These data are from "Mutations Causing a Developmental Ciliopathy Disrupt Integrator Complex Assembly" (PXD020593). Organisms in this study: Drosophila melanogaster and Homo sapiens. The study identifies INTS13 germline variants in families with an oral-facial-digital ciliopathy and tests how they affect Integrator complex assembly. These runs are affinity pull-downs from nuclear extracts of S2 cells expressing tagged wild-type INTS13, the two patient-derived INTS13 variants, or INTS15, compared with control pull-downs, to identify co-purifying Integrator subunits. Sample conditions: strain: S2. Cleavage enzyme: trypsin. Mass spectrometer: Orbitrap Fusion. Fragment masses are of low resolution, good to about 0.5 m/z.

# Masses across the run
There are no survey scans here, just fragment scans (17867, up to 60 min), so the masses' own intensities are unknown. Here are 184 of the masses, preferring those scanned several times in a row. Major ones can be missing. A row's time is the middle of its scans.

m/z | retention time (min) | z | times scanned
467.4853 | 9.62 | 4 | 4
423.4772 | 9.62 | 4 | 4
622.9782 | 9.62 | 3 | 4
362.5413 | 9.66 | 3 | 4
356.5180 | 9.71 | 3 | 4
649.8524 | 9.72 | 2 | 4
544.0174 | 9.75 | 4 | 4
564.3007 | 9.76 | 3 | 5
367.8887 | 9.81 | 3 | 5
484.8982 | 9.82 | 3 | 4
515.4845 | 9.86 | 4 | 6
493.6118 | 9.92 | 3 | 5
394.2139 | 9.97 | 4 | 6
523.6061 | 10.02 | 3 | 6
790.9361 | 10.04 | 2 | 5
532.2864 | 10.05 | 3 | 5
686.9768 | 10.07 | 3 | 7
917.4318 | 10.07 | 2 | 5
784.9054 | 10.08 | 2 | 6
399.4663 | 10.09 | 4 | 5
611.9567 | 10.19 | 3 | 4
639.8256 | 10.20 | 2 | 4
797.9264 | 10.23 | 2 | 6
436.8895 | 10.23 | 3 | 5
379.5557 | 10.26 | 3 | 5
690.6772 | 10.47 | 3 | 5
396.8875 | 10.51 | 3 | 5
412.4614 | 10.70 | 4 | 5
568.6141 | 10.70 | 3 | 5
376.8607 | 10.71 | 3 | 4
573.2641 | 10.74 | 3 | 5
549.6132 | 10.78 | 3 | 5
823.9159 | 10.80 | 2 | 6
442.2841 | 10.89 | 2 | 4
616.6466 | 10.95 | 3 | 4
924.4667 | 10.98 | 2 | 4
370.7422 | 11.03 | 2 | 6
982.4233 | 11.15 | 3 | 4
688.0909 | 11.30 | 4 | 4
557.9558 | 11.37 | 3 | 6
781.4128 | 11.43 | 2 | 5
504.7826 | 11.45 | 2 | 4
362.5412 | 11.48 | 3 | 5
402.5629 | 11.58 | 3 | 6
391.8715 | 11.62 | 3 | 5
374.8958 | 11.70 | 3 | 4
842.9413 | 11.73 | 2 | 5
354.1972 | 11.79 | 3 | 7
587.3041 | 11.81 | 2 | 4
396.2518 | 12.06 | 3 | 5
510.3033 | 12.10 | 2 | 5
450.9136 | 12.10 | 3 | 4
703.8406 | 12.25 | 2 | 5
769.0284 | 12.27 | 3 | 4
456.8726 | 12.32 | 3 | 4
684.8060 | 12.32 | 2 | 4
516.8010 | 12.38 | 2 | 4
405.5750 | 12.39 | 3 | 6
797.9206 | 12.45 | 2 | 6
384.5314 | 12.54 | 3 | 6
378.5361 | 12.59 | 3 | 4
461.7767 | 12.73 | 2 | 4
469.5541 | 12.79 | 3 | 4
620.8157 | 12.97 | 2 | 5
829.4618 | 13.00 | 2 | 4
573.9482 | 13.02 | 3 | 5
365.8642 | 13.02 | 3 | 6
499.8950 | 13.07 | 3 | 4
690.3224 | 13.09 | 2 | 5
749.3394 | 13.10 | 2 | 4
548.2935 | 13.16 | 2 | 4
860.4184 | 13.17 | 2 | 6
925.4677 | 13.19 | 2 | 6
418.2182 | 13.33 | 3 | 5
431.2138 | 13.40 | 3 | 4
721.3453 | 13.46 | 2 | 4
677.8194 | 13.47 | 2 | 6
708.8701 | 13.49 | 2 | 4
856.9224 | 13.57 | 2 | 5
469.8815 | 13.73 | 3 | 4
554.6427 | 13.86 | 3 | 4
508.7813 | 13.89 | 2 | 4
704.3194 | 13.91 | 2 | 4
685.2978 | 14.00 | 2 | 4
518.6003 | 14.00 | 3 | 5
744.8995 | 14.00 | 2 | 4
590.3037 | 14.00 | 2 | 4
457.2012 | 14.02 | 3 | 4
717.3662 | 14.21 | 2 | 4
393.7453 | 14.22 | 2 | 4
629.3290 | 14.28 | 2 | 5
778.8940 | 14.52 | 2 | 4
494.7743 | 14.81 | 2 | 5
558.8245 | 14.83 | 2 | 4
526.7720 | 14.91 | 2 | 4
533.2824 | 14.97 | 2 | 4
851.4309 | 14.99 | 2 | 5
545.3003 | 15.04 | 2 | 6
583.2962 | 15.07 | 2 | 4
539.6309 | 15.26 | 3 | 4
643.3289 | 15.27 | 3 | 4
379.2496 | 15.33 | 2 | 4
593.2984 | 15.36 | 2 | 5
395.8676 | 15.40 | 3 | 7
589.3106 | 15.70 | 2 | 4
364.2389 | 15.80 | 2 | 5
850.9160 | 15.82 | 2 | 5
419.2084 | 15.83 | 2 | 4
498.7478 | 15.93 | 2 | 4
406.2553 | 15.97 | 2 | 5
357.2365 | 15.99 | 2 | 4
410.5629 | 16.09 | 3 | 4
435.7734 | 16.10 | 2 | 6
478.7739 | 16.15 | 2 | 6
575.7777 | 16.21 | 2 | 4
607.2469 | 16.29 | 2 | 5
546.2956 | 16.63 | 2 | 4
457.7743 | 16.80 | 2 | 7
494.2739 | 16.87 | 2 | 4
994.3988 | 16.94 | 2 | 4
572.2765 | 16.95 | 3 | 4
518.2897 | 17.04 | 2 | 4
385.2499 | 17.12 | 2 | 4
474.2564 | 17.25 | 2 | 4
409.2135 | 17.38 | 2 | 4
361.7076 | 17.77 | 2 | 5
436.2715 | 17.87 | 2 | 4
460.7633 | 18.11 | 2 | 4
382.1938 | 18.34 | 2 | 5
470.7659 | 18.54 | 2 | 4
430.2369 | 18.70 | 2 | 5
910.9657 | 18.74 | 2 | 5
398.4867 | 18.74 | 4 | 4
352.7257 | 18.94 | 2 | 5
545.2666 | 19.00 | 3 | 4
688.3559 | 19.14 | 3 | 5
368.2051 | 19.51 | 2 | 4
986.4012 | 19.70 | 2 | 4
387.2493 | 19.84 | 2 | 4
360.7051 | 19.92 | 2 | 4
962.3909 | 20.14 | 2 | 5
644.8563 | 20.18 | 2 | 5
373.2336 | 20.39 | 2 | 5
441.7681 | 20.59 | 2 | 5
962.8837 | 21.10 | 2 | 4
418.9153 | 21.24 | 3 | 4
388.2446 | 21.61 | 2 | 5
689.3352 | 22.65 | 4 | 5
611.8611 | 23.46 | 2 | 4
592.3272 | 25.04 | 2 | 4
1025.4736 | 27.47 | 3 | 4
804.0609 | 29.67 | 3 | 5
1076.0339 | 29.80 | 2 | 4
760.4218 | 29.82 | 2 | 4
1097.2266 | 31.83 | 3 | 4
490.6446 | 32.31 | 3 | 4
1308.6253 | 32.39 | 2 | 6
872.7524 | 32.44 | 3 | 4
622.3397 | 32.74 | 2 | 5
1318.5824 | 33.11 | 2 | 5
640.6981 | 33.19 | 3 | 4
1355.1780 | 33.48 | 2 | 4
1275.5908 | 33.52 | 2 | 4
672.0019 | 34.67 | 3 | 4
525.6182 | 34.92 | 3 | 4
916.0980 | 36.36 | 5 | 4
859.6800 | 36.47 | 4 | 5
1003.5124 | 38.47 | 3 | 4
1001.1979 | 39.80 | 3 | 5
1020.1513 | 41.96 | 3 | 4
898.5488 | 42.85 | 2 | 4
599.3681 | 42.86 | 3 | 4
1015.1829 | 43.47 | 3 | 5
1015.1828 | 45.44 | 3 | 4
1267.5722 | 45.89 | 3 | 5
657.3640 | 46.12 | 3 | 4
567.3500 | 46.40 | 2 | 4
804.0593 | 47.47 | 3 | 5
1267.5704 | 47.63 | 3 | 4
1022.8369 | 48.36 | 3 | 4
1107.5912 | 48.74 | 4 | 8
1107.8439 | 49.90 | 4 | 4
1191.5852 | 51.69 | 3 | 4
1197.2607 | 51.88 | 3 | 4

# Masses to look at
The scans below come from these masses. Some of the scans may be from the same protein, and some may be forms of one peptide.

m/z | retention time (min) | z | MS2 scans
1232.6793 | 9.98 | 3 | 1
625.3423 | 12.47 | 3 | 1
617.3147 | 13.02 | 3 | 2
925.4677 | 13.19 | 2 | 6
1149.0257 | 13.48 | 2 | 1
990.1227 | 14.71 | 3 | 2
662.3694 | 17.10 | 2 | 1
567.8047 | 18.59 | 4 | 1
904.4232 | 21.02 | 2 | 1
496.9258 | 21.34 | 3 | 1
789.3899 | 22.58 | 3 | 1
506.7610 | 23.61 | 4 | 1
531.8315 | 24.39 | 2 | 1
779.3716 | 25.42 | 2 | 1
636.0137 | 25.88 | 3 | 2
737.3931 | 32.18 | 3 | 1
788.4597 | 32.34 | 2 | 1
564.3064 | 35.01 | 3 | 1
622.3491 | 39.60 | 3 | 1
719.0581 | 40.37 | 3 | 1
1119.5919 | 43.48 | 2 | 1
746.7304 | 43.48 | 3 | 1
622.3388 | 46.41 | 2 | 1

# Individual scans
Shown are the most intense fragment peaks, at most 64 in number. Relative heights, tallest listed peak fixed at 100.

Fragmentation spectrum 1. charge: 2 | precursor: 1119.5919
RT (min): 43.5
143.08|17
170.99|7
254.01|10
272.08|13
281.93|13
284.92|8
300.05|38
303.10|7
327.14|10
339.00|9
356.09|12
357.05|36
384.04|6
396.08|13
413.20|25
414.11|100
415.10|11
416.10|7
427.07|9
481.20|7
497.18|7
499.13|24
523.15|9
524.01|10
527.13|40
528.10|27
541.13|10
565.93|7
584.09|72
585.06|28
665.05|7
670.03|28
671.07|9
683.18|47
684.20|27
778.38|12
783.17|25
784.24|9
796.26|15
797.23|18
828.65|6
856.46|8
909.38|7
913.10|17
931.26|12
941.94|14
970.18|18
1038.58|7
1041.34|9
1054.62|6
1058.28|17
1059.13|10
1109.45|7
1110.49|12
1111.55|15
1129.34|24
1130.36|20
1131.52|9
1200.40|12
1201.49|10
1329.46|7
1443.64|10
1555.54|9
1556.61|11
Top hit: [Acetyl]-SGIGGIGVLLEAAQFLEQHEK (confident)
Protein: Max-binding protein MNT (Mnt, M9NGP0)
Ion assignments: 272.08 a3, 281.93 b3-H2O, 300.05 b3, 339.00 b4-H2O, 357.05 b4, 396.08 b5-H2O or y3-NH3, 413.20 y3, 414.11 b5, 415.10 b5 M+1, 499.13 a6, 523.15 y4-H2O, 524.01 y4-NH3, 527.13 b6, 541.13 y4, 584.09 b7, 585.06 b7 M+1, 670.03 y5, 671.07 y5 M+1, 683.18 b8, 684.20 b8 M+1, 778.38 y13^2 or b9-H2O, 783.17 y6, 784.24 y6 M+1, 796.26 b9, 856.46 y15^2, 909.38 b10, 913.10 y16^2, 970.18 y18^2, 1038.58 b11, 1041.34 y8-NH3, 1058.28 y8, 1059.13 y8 M+1, 1109.45 b12, 1110.49 p-H2O^2, 1129.34 y9, 1130.36 y9 M+1, 1200.40 y10, 1201.49 y10 M+1, 1329.46 y11, 1555.54 y13, 1556.61 y13 M+1

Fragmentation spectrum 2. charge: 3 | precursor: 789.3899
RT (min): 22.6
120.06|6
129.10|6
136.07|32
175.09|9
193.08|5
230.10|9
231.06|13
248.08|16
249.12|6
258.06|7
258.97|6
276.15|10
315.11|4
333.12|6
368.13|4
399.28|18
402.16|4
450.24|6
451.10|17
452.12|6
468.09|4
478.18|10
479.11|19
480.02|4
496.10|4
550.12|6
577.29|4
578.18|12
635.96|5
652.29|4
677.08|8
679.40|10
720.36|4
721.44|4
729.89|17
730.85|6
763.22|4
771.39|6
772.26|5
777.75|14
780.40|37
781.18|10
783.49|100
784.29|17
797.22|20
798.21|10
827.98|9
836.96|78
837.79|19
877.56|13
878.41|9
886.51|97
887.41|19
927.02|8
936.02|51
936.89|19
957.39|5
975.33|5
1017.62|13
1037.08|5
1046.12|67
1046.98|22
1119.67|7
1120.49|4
Top hit: QFGYVVLTTSGGIMDHEEARR (confident)
Protein: Small ribosomal subunit protein uS8A (RpS15Aa, P48149) (or a close relative)
Ion assignments: 120.06 immonium F, 136.07 immonium Y, 175.09 y1, 248.08 a2, 258.06 b2-H2O, 276.15 b2, 315.11 b3-H2O, 333.12 b3, 399.28 y6^2 or y10-H2O^3, 402.16 y3, 478.18 b4-H2O, 479.11 b4-NH3, 480.02 b4-NH3 M+1, 496.10 b4, 578.18 b5-NH3, 635.96 y11^2, 679.40 y12^2, 729.89 y13^2, 771.39 y14-H2O^2, 780.40 y14^2, 783.49 p-H2O^3, 797.22 y6, 798.21 y6 M+1, 827.98 y15-H2O^2, 836.96 y15^2, 877.56 y16-H2O^2, 886.51 y16^2, 927.02 y17-H2O^2, 936.02 y17^2, 1017.62 y18^2, 1037.08 y19-H2O^2, 1046.12 y19^2, 1119.67 y20^2

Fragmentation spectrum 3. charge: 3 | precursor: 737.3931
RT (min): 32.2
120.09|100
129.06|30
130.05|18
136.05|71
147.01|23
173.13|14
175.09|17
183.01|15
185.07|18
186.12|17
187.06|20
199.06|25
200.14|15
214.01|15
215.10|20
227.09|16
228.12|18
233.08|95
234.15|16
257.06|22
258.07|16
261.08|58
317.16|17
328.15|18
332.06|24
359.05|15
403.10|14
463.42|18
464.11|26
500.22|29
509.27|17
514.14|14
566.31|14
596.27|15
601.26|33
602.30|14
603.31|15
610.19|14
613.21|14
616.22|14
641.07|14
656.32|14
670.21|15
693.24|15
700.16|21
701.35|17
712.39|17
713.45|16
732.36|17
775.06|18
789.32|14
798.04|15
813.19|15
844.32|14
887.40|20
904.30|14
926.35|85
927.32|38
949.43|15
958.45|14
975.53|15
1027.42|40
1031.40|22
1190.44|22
Top hit: LFAANVGISFYTPEVHFLGK (confident)
Protein: RE13646p (PNKP, Q8MZ20)
Ion assignments: 120.09 immonium F, 136.05 immonium Y, 147.01 y1, 233.08 a2, 261.08 b2, 317.16 y3, 332.06 b3, 403.10 b4, 464.11 y4, 514.14 y9^2, 601.26 y5, 602.30 y5 M+1, 616.22 b6, 700.16 y6, 798.04 y14^2, 904.30 y16^2, 926.35 y8, 927.32 y8 M+1, 975.53 y18^2, 1027.42 y9, 1190.44 y10

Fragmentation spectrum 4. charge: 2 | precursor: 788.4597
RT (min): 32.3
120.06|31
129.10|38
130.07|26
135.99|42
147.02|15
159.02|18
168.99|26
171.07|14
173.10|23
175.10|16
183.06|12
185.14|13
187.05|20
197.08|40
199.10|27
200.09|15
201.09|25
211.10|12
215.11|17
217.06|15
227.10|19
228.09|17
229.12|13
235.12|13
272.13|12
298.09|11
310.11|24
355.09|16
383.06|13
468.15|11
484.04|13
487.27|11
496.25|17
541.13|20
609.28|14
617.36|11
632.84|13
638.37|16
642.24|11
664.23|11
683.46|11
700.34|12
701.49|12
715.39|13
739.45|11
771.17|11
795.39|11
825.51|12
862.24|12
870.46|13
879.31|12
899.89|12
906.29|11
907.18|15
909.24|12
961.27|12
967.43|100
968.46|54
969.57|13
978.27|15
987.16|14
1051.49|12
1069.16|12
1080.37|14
Top hit: EGLPVIPVESIPGLR (confident)
Protein: histone acetyltransferase (Gcn5, O76216)
Ion assignments: 159.02 a2, 168.99 b2-H2O, 175.10 y1, 187.05 b2, 272.13 a3, 496.25 b5, 609.28 b6, 642.24 y6, 870.46 y8, 967.43 y9, 968.46 y9 M+1

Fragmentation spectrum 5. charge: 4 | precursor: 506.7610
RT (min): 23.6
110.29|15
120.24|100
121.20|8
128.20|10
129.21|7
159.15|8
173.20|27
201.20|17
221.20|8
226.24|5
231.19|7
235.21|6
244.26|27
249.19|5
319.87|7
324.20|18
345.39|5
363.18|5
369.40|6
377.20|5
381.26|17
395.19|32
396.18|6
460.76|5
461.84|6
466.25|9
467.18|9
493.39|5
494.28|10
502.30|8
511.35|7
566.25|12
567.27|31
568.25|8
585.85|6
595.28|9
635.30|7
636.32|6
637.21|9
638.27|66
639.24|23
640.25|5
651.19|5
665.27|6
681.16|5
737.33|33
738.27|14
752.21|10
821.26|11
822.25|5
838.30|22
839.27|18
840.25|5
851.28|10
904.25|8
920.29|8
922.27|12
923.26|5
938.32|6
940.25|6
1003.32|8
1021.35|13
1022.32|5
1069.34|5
Top hit: VTDIHVDASTFTVAWHPK (confident)
Protein: FI07663p (tex, Q9VHT2)
Ion assignments: 120.24 immonium F, 159.15 immonium W, 173.20 a2, 201.20 b2, 244.26 y2, 319.87 y5^2, 369.40 y6^2, 381.26 y3, 493.39 y8^2, 502.30 p-H2O^4, 566.25 b5, 567.27 y4, 568.25 y4 M+1, 638.27 y5, 639.24 y5 M+1, 665.27 b6, 737.33 y6, 738.27 y6 M+1, 821.26 y7-NH3, 822.25 y7-NH3 M+1, 838.30 y7, 851.28 b8, 938.32 b9

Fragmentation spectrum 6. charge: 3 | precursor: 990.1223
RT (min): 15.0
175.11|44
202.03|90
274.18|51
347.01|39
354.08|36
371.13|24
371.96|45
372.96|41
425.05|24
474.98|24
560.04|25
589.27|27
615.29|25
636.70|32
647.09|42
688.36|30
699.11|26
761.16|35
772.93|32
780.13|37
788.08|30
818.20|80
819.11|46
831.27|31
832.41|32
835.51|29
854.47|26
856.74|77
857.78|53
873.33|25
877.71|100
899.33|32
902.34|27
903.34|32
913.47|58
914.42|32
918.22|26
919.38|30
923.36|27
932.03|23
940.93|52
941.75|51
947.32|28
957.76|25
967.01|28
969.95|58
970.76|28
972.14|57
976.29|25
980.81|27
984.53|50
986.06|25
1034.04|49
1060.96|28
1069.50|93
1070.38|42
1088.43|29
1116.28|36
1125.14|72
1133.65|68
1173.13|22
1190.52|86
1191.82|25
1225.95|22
Top hit: SNSTQANQAQLLHN[Deamidated]GGGGSGGNVGNSGGVGDR (probable)
Protein: non-specific serine/threonine protein kinase (Tlk, B7Z126)
Ion assignments: 175.11 y1, 202.03 b2, 347.01 y3, 560.04 y6, 589.27 b6, 647.09 y7, 761.16 y8, 788.08 y19^2 or y26-H2O^3, 818.20 y9, 819.11 y9 M+1, 831.27 b8, 856.74 y20^2, 902.34 b9, 913.47 y21^2, 923.36 y30^3, 932.03 b20-H2O^2, 940.93 b20^2, 969.95 y22^2, 1034.04 y23^2, 1069.50 y24^2, 1088.43 y12, 1133.65 y25^2, 1190.52 y26^2, 1225.95 y27^2

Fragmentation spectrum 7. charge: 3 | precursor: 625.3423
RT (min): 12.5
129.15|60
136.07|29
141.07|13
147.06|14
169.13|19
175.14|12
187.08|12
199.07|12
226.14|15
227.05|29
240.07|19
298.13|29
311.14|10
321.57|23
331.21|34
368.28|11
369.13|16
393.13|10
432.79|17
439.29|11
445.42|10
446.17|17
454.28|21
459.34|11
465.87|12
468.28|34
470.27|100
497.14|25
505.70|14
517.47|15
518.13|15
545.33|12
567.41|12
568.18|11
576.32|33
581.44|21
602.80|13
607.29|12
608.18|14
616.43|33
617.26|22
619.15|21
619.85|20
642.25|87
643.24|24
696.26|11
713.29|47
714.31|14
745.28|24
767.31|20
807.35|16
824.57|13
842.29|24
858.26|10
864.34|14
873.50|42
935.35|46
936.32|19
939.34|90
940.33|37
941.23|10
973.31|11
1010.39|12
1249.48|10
Top hit: KPAAEKPAAAPEAPVDVGR (confident)
Protein: AaRS-interacting multifunctional protein 1 (AIMP1, A1Z7K8)
Ion assignments: 175.14 y1, 226.14 b2, 321.57 y6^2, 331.21 y3, 432.79 b9^2, 446.17 y4, 459.34 b10-H2O^2, 468.28 b10^2, 470.27 y9^2, 497.14 b5, 505.70 y10^2, 545.33 y5, 581.44 b12^2, 607.29 b6-H2O, 616.43 b13^2 or y13-H2O^2, 642.25 y6, 643.24 y6 M+1, 696.26 y7-NH3, 713.29 y7, 714.31 y7 M+1, 842.29 y8, 864.34 b9, 873.50 y18^2, 935.35 b10, 936.32 b10 M+1, 939.34 y9, 940.33 y9 M+1, 1010.39 y10, 1249.48 y13

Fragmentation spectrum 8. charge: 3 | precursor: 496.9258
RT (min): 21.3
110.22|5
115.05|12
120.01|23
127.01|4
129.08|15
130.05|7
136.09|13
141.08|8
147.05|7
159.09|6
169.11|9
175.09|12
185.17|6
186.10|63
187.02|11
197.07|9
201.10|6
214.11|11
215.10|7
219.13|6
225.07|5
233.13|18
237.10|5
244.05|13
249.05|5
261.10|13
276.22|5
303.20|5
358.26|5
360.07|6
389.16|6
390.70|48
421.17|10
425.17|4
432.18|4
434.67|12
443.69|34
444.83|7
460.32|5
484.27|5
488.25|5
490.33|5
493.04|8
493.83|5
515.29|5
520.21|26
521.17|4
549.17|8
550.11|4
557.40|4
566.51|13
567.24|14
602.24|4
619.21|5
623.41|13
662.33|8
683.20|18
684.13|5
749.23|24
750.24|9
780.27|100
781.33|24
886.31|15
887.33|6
Top hit: GGEIFVHSLC[Carbamidomethyl]ITR (confident)
Protein: Protein asunder (Asun, Q9VEX5)
Ion assignments: 115.05 b2, 120.01 immonium F, 175.09 y1, 244.05 b3, 276.22 y2, 389.16 y3, 434.67 y7-H2O^2, 443.69 y7^2, 549.17 y4, 567.24 y9^2, 623.41 y10^2, 662.33 y5, 749.23 y6, 750.24 y6 M+1, 886.31 y7, 887.33 y7 M+1

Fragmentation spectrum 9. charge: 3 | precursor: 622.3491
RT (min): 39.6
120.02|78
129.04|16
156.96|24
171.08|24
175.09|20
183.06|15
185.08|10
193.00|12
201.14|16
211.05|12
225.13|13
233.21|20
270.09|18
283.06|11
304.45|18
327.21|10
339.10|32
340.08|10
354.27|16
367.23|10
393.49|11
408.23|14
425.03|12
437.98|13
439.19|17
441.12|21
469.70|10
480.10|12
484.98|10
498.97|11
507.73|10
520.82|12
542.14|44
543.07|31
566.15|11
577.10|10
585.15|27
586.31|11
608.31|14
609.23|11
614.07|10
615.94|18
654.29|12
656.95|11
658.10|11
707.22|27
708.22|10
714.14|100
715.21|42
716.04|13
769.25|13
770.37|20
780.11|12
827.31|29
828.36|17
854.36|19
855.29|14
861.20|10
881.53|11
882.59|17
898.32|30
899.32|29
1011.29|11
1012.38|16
Top hit: LGVPIQVFIAIGDGFYR (confident)
Protein: RE13646p (PNKP, Q8MZ20)
Ion assignments: 120.02 immonium F, 156.96 y1-H2O, 171.08 b2, 175.09 y1, 270.09 b3, 339.10 a4, 542.14 y4, 608.31 b6, 714.14 y6, 715.21 y6 M+1, 827.31 y7, 828.36 y7 M+1, 854.36 b8, 898.32 y8

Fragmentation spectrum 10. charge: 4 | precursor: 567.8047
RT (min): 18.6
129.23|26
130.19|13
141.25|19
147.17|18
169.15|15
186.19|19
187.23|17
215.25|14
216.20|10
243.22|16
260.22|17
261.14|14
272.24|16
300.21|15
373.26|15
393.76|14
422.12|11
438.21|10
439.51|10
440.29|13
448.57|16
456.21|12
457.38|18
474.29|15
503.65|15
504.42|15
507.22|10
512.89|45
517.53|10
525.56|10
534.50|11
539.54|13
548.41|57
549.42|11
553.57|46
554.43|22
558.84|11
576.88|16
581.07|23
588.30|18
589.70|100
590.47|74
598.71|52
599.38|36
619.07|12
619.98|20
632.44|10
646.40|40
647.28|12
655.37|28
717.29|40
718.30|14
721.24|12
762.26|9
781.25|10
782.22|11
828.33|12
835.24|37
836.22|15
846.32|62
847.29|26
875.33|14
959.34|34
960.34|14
Top hit: KPFGHNQSQATILEENTILK (confident)
Protein: non-specific serine/threonine protein kinase (Tlk, B7Z126)
Ion assignments: 147.17 y1, 260.22 y2, 373.26 y3 or b3, 456.21 y4-H2O, 474.29 y4, 512.89 b9^2, 548.41 b10^2, 588.30 y5, 589.70 b11-H2O^2, 598.71 b11^2, 646.40 b12-H2O^2, 655.37 b12^2, 717.29 y6, 718.30 y6 M+1, 828.33 y7-H2O, 846.32 y7, 847.29 y7 M+1, 959.34 y8, 960.34 y8 M+1

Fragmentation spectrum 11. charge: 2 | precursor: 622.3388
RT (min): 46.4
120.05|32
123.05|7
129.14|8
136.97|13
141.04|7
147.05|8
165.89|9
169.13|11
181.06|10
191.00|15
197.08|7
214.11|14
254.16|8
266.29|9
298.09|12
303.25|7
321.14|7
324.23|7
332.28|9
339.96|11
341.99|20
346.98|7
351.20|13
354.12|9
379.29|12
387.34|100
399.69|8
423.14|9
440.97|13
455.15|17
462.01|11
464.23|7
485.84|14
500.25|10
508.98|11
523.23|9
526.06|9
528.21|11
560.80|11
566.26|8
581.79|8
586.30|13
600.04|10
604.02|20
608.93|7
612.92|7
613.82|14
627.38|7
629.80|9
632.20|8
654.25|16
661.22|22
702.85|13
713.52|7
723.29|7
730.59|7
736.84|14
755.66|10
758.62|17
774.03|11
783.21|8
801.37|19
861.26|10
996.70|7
Top hit: no peptide assigned

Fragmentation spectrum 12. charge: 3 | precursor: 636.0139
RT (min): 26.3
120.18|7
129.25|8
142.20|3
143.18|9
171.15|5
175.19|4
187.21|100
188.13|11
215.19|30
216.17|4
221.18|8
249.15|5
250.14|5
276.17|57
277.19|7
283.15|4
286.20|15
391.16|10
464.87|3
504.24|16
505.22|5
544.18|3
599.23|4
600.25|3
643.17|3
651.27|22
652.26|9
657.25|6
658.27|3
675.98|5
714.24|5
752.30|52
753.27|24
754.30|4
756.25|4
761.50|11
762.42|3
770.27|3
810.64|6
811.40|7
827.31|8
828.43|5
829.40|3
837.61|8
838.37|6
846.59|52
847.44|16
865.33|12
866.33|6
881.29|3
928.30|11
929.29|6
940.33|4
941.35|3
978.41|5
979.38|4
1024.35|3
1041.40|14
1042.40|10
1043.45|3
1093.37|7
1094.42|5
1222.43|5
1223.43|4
Top hit: TIAVGNKEDLITFIDTR (confident)
Protein: FI07663p (tex, Q9VHT2)
Ion assignments: 120.18 immonium F, 175.19 y1, 187.21 a2, 215.19 b2, 276.17 y2, 286.20 b3, 391.16 y3, 464.87 b9^2, 504.24 y4, 505.22 y4 M+1, 651.27 y5, 652.26 y5 M+1, 675.98 y11^2, 752.30 y6, 753.27 y6 M+1, 761.50 y13^2, 846.59 y15^2, 865.33 y7, 928.30 b9, 929.29 b9 M+1, 978.41 y8, 979.38 y8 M+1, 1041.40 b10, 1042.40 b10 M+1, 1222.43 y10, 1223.43 y10 M+1

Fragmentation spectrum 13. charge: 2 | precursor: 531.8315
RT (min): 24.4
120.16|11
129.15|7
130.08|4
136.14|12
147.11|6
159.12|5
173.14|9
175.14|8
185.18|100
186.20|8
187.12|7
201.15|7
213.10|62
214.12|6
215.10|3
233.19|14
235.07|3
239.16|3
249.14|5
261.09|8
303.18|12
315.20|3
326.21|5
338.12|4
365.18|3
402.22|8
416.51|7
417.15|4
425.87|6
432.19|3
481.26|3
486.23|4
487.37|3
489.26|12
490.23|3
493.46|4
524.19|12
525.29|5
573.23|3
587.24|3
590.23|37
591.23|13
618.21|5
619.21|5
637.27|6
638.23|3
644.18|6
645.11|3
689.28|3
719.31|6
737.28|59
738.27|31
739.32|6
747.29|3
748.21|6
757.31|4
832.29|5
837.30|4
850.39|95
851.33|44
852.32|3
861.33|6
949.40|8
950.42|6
Top hit: LVIFTSVGVK (confident)
Protein: RE13646p (PNKP, Q8MZ20)
Ion assignments: 120.16 immonium F, 147.11 y1, 185.18 a2, 213.10 b2, 303.18 y3, 326.21 b3, 402.22 y4, 489.26 y5, 490.23 y5 M+1, 573.23 y6-NH3, 590.23 y6, 591.23 y6 M+1, 719.31 y7-H2O, 737.28 y7, 738.27 y7 M+1, 850.39 y8, 851.33 y8 M+1, 949.40 y9, 950.42 y9 M+1

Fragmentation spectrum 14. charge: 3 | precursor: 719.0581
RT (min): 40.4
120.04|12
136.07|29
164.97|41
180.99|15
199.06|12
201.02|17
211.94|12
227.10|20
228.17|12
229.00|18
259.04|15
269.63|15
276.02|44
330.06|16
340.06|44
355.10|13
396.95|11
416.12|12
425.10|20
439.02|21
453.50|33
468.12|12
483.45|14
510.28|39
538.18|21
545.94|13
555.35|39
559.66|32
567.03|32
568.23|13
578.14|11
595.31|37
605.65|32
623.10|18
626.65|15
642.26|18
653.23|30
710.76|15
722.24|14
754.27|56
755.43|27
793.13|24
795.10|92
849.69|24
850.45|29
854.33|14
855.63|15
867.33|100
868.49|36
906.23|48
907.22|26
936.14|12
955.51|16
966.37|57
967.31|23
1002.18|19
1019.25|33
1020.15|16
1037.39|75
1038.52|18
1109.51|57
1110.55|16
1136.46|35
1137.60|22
Top hit: M[Oxidation]QYQPELIVAVITDLLHR (confident)
Protein: U3 small nucleolar RNA-associated protein 15 homolog (EG:25E8.3, O46069)
Ion assignments: 269.63 y4^2, 276.02 b2, 425.10 y3, 439.02 b3, 510.28 y9-H2O^2 or b8^2, 538.18 y4, 559.66 b9^2, 567.03 b4, 568.23 b4 M+1, 595.31 b10^2, 653.23 y5, 754.27 y6, 755.43 y6 M+1, 793.13 b6, 795.10 y14^2, 867.33 y7, 868.49 y7 M+1, 906.23 b7, 907.22 b7 M+1, 966.37 y8, 967.31 y8 M+1, 1019.25 b8, 1020.15 b8 M+1, 1037.39 y9, 1038.52 y9 M+1, 1136.46 y10, 1137.60 y10 M+1

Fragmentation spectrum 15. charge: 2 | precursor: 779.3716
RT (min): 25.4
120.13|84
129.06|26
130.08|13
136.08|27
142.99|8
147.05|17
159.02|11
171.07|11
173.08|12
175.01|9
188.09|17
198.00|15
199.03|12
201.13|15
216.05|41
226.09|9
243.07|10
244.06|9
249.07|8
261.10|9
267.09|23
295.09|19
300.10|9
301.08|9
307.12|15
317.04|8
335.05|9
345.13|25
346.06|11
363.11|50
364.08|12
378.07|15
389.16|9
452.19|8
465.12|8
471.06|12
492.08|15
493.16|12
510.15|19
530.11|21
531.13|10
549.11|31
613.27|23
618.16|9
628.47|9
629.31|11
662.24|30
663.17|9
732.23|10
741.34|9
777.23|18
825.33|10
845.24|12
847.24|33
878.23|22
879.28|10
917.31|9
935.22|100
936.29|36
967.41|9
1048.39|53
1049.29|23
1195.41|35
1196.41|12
Top hit: NTFFLGTDIGNAC[Carbamidomethyl]K (confident)
Protein: Cytokine-like nuclear factor N-PAC (Ndf, M9MRG2)
Ion assignments: 120.13 immonium F, 129.06 y1-H2O, 147.05 y1, 188.09 a2, 198.00 b2-H2O, 216.05 b2, 307.12 y2, 335.05 a3, 345.13 b3-H2O, 363.11 b3, 364.08 b3 M+1, 378.07 y3, 389.16 y7^2, 492.08 y4 or b4-H2O, 510.15 b4, 549.11 y5, 662.24 y6, 777.23 y7, 878.23 y8 or b8-H2O, 917.31 y9-H2O, 935.22 y9, 936.29 y9 M+1, 1048.39 y10, 1049.29 y10 M+1, 1195.41 y11, 1196.41 y11 M+1

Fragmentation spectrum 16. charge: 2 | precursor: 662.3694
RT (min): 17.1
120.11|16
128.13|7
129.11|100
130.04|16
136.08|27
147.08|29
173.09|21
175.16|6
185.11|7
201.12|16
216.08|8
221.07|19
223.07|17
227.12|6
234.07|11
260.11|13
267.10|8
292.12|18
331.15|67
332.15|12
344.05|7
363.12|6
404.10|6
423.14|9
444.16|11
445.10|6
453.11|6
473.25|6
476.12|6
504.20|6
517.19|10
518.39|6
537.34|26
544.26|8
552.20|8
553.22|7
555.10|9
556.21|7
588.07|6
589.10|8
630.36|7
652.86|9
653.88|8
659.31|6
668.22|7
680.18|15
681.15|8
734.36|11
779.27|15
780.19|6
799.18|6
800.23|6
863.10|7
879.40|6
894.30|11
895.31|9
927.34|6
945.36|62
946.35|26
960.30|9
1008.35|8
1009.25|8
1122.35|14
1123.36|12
Top hit: unknown

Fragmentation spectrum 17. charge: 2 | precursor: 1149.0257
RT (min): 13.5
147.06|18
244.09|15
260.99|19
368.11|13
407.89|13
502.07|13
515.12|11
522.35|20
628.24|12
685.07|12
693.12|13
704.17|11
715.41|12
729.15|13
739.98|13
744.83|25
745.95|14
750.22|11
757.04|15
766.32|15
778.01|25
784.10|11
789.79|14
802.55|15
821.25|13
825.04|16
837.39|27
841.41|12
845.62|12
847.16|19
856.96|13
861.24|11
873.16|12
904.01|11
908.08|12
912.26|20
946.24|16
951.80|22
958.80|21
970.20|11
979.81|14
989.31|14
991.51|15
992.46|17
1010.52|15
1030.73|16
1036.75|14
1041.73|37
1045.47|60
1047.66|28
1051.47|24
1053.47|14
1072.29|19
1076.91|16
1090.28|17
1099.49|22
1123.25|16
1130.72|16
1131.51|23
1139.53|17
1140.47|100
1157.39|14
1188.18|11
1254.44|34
Top hit: NSNFGNNRPAPYSQGGGGGGFNK (probable)
Protein: Heterogeneous nuclear ribonucleoprotein 87F (Hrb87F, P48810)
Ion assignments: 147.06 y1, 244.09 y2-NH3, 260.99 y2, 407.89 y3, 502.07 b5-H2O, 522.35 y5, 693.12 y8, 750.22 y9, 861.24 y10-NH3, 991.51 y20^2, 1072.29 b10

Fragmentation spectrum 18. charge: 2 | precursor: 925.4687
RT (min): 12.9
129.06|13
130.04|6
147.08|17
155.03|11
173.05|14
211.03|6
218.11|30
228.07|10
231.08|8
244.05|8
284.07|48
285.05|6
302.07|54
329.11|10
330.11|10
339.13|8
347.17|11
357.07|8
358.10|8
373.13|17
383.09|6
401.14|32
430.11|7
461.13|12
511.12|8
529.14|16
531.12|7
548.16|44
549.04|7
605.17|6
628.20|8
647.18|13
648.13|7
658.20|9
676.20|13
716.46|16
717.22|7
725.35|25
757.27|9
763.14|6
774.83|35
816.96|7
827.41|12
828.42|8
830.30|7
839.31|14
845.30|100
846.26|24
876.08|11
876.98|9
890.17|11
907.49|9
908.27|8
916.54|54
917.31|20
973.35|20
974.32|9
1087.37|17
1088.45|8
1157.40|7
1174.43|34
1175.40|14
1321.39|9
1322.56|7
Top hit: ATEVQFSNKPTVSNEAK (confident)
Protein: non-specific serine/threonine protein kinase (Tlk, B7Z126)
Ion assignments: 129.06 y1-H2O, 147.08 y1, 155.03 b2-H2O, 173.05 b2, 218.11 y2, 284.07 b3-H2O, 302.07 b3, 329.11 y3-H2O, 330.11 y3-NH3, 347.17 y3, 373.13 a4, 383.09 b4-H2O, 401.14 b4, 461.13 y4, 511.12 b5-H2O, 529.14 b5, 531.12 y5-NH3, 548.16 y5, 549.04 y5 M+1, 647.18 y6, 658.20 b6-H2O, 676.20 b6, 716.46 y13-H2O^2, 725.35 y13^2, 763.14 b7, 774.83 y14^2, 816.96 b15^2, 830.30 y15-H2O^2, 839.31 y15^2, 845.30 y8, 846.26 y8 M+1, 890.17 y16^2, 916.54 p-H2O^2, 973.35 y9, 974.32 y9 M+1, 1087.37 y10, 1088.45 y10 M+1, 1157.40 y11-NH3, 1174.43 y11, 1175.40 y11 M+1

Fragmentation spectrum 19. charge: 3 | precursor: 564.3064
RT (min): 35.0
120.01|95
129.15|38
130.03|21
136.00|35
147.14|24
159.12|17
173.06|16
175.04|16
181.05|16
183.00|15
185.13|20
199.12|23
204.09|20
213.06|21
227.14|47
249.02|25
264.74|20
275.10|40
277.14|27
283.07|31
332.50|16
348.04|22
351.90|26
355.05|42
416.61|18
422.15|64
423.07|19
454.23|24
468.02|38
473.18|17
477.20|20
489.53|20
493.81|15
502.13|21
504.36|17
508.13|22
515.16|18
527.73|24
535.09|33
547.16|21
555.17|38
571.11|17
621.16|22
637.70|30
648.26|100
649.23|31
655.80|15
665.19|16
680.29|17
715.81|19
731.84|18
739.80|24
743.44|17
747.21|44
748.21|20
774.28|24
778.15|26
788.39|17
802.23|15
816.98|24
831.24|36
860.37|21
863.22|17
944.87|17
Top hit: FEAEPEQLVLIFAGK (confident)
Protein: Ubiquilin-like protein (Ubqn, Q9VWD9)
Ion assignments: 120.01 immonium F, 147.14 y1, 204.09 y2, 249.02 a2, 275.10 y3, 277.14 b2, 348.04 b3, 422.15 y4, 423.07 y4 M+1, 477.20 b4, 535.09 y5, 648.26 y6, 649.23 y6 M+1, 747.21 y7, 748.21 y7 M+1, 831.24 b7, 860.37 y8

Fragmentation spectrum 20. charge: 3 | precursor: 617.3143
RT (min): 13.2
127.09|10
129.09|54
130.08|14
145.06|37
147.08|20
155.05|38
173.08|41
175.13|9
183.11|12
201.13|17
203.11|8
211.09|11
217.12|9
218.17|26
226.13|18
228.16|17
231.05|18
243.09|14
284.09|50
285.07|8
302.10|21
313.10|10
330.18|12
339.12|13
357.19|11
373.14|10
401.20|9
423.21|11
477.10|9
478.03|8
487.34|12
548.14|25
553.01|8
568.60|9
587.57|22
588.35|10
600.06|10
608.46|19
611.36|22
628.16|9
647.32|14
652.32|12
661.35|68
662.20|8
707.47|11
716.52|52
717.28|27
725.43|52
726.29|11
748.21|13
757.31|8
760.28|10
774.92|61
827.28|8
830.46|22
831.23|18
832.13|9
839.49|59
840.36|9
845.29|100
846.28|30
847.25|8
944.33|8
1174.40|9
The same neutral mass as scan 18, in a different charge state and at about the same time. The peaks in common include that scan's y1, y2, y5, y6, y8, y13^2, y14^2 and y15^2.
Top hit: ATEVQFSNKPTVSNEAK (confident)
Protein: non-specific serine/threonine protein kinase (Tlk, B7Z126)
Ion assignments: 129.09 y1-H2O, 145.06 a2, 147.08 y1, 155.05 b2-H2O, 173.08 b2, 201.13 y2-NH3 or b4^2, 218.17 y2, 231.05 y4^2, 284.09 b3-H2O, 302.10 b3, 330.18 y3-NH3, 373.14 a4, 401.20 b4, 423.21 y8^2, 487.34 y9^2, 548.14 y5, 611.36 p-H2O^3, 647.32 y6, 652.32 b12^2 or y12-H2O^2, 661.35 y12^2, 716.52 y13-H2O^2, 725.43 y13^2, 748.21 y7, 774.92 y14^2, 827.28 y8-H2O, 839.49 y15^2, 845.29 y8, 846.28 y8 M+1

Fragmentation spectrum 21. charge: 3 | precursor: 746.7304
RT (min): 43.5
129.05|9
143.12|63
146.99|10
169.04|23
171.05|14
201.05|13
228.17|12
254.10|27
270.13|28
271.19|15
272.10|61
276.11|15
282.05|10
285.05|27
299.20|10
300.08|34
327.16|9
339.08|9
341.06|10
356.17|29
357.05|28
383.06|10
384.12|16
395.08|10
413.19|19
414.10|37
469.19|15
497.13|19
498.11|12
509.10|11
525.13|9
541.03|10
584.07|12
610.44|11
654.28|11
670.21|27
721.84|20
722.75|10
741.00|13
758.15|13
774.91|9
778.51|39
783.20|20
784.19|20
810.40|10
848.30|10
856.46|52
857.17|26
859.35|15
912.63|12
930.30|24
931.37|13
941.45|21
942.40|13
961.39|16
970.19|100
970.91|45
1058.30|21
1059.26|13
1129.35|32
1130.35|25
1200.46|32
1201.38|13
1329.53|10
Same neutral mass as scan 1, in a different charge state and at about the same time. Shared peaks include scan 1's y5, y6, y8, y9, y10, y11, y15^2 and y18^2.
Top hit: [Acetyl]-SGIGGIGVLLEAAQFLEQHEK (confident)
Protein: Max-binding protein MNT (Mnt, M9NGP0)
Ion assignments: 146.99 y1, 272.10 a3, 276.11 y2, 282.05 b3-H2O, 300.08 b3, 339.08 b4-H2O, 413.19 y3, 414.10 b5, 509.10 b6-H2O, 541.03 y4, 584.07 b7, 670.21 y5, 721.84 y12^2, 778.51 y13^2, 783.20 y6, 856.46 y15^2, 930.30 y7, 931.37 y7 M+1, 941.45 y17^2, 970.19 y18^2, 1058.30 y8, 1059.26 y8 M+1, 1129.35 y9, 1130.35 y9 M+1, 1200.46 y10, 1201.38 y10 M+1, 1329.53 y11

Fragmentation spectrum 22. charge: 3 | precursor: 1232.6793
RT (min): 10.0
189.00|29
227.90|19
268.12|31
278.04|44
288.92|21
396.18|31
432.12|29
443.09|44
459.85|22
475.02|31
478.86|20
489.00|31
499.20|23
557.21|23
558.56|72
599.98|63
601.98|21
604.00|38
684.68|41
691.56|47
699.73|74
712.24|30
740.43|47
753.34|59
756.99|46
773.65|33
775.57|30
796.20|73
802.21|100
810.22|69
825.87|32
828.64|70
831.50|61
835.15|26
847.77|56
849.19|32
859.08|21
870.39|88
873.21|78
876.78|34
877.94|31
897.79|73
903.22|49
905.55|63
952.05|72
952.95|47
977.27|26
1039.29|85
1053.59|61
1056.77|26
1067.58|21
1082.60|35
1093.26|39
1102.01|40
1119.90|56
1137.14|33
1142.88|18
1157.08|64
Top hit: no confident match

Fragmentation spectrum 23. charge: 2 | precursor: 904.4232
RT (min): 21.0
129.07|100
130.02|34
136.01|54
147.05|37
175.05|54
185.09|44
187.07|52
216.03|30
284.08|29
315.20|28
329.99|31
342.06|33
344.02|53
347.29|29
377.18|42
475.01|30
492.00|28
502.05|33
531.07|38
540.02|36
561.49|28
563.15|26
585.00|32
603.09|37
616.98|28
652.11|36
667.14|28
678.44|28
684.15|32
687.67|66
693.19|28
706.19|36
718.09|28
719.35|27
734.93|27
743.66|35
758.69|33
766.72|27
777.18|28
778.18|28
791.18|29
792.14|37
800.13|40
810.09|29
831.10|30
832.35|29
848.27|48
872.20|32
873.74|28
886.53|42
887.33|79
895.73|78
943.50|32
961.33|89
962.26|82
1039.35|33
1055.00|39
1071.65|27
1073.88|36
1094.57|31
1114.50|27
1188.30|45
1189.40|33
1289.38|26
Top hit: GPSNYTGGLGGAGGVADAMR (probable)
Protein: Sex determination protein fruitless (fru, Q8IN81)
Ion assignments: 136.01 immonium Y, 175.05 y1, 377.18 y3, 492.00 y4, 563.15 y5, 706.19 a8, 719.35 y7, 961.33 y11, 1114.50 y13-NH3, 1188.30 y14, 1189.40 y14 M+1

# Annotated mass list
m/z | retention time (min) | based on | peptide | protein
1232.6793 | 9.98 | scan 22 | unlabelled | -
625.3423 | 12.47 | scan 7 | KPAAEKPAAAPEAPVDVGR | AIMP1
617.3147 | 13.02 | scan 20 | ATEVQFSNKPTVSNEAK | Tlk
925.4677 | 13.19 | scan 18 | ATEVQFSNKPTVSNEAK | Tlk
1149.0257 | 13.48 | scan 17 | NSNFGNNRPAPYSQGGGGGGFNK | Hrb87F
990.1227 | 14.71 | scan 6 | SNSTQANQAQLLHN[Deamidated]GGGGSGGNVGNSGGVGDR | Tlk
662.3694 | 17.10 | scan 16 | unlabelled | -
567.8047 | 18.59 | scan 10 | KPFGHNQSQATILEENTILK | Tlk
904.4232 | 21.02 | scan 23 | GPSNYTGGLGGAGGVADAMR | fru
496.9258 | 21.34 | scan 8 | GGEIFVHSLC[Carbamidomethyl]ITR | Asun
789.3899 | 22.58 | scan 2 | QFGYVVLTTSGGIMDHEEARR | RpS15Aa (or a close relative)
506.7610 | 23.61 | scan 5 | VTDIHVDASTFTVAWHPK | tex
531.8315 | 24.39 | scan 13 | LVIFTSVGVK | PNKP
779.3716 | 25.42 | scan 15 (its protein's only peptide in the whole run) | NTFFLGTDIGNAC[Carbamidomethyl]K | Ndf (rests on one peptide)
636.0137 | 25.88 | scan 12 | TIAVGNKEDLITFIDTR | tex
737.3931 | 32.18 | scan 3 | LFAANVGISFYTPEVHFLGK | PNKP
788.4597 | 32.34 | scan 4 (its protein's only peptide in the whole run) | EGLPVIPVESIPGLR | Gcn5 (rests on one peptide)
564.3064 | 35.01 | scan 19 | FEAEPEQLVLIFAGK | Ubqn
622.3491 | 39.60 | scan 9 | LGVPIQVFIAIGDGFYR | PNKP
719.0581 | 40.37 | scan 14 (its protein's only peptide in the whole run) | M[Oxidation]QYQPELIVAVITDLLHR | EG:25E8.3 (rests on one peptide)
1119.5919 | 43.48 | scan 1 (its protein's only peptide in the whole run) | [Acetyl]-SGIGGIGVLLEAAQFLEQHEK | Mnt (rests on one peptide)
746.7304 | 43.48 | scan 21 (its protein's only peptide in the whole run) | [Acetyl]-SGIGGIGVLLEAAQFLEQHEK | Mnt (rests on one peptide)
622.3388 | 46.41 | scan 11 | unlabelled | -

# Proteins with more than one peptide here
- Scans 3, 9 and 13: 3 peptides of RE13646p (PNKP, Q8MZ20). These scans cover residues 152-161, 242-258 and 312-331 of its 523 residues.
- Scans 5 and 12: 2 peptides of FI07663p (tex, Q9VHT2). These scans cover residues 128-144 and 274-291 of its 320 residues.
- Scans 6, 10, 18 and 20: 3 peptides of non-specific serine/threonine protein kinase (Tlk, B7Z126). These scans cover residues 1019-1050 and 1367-1403 of its 1489 residues.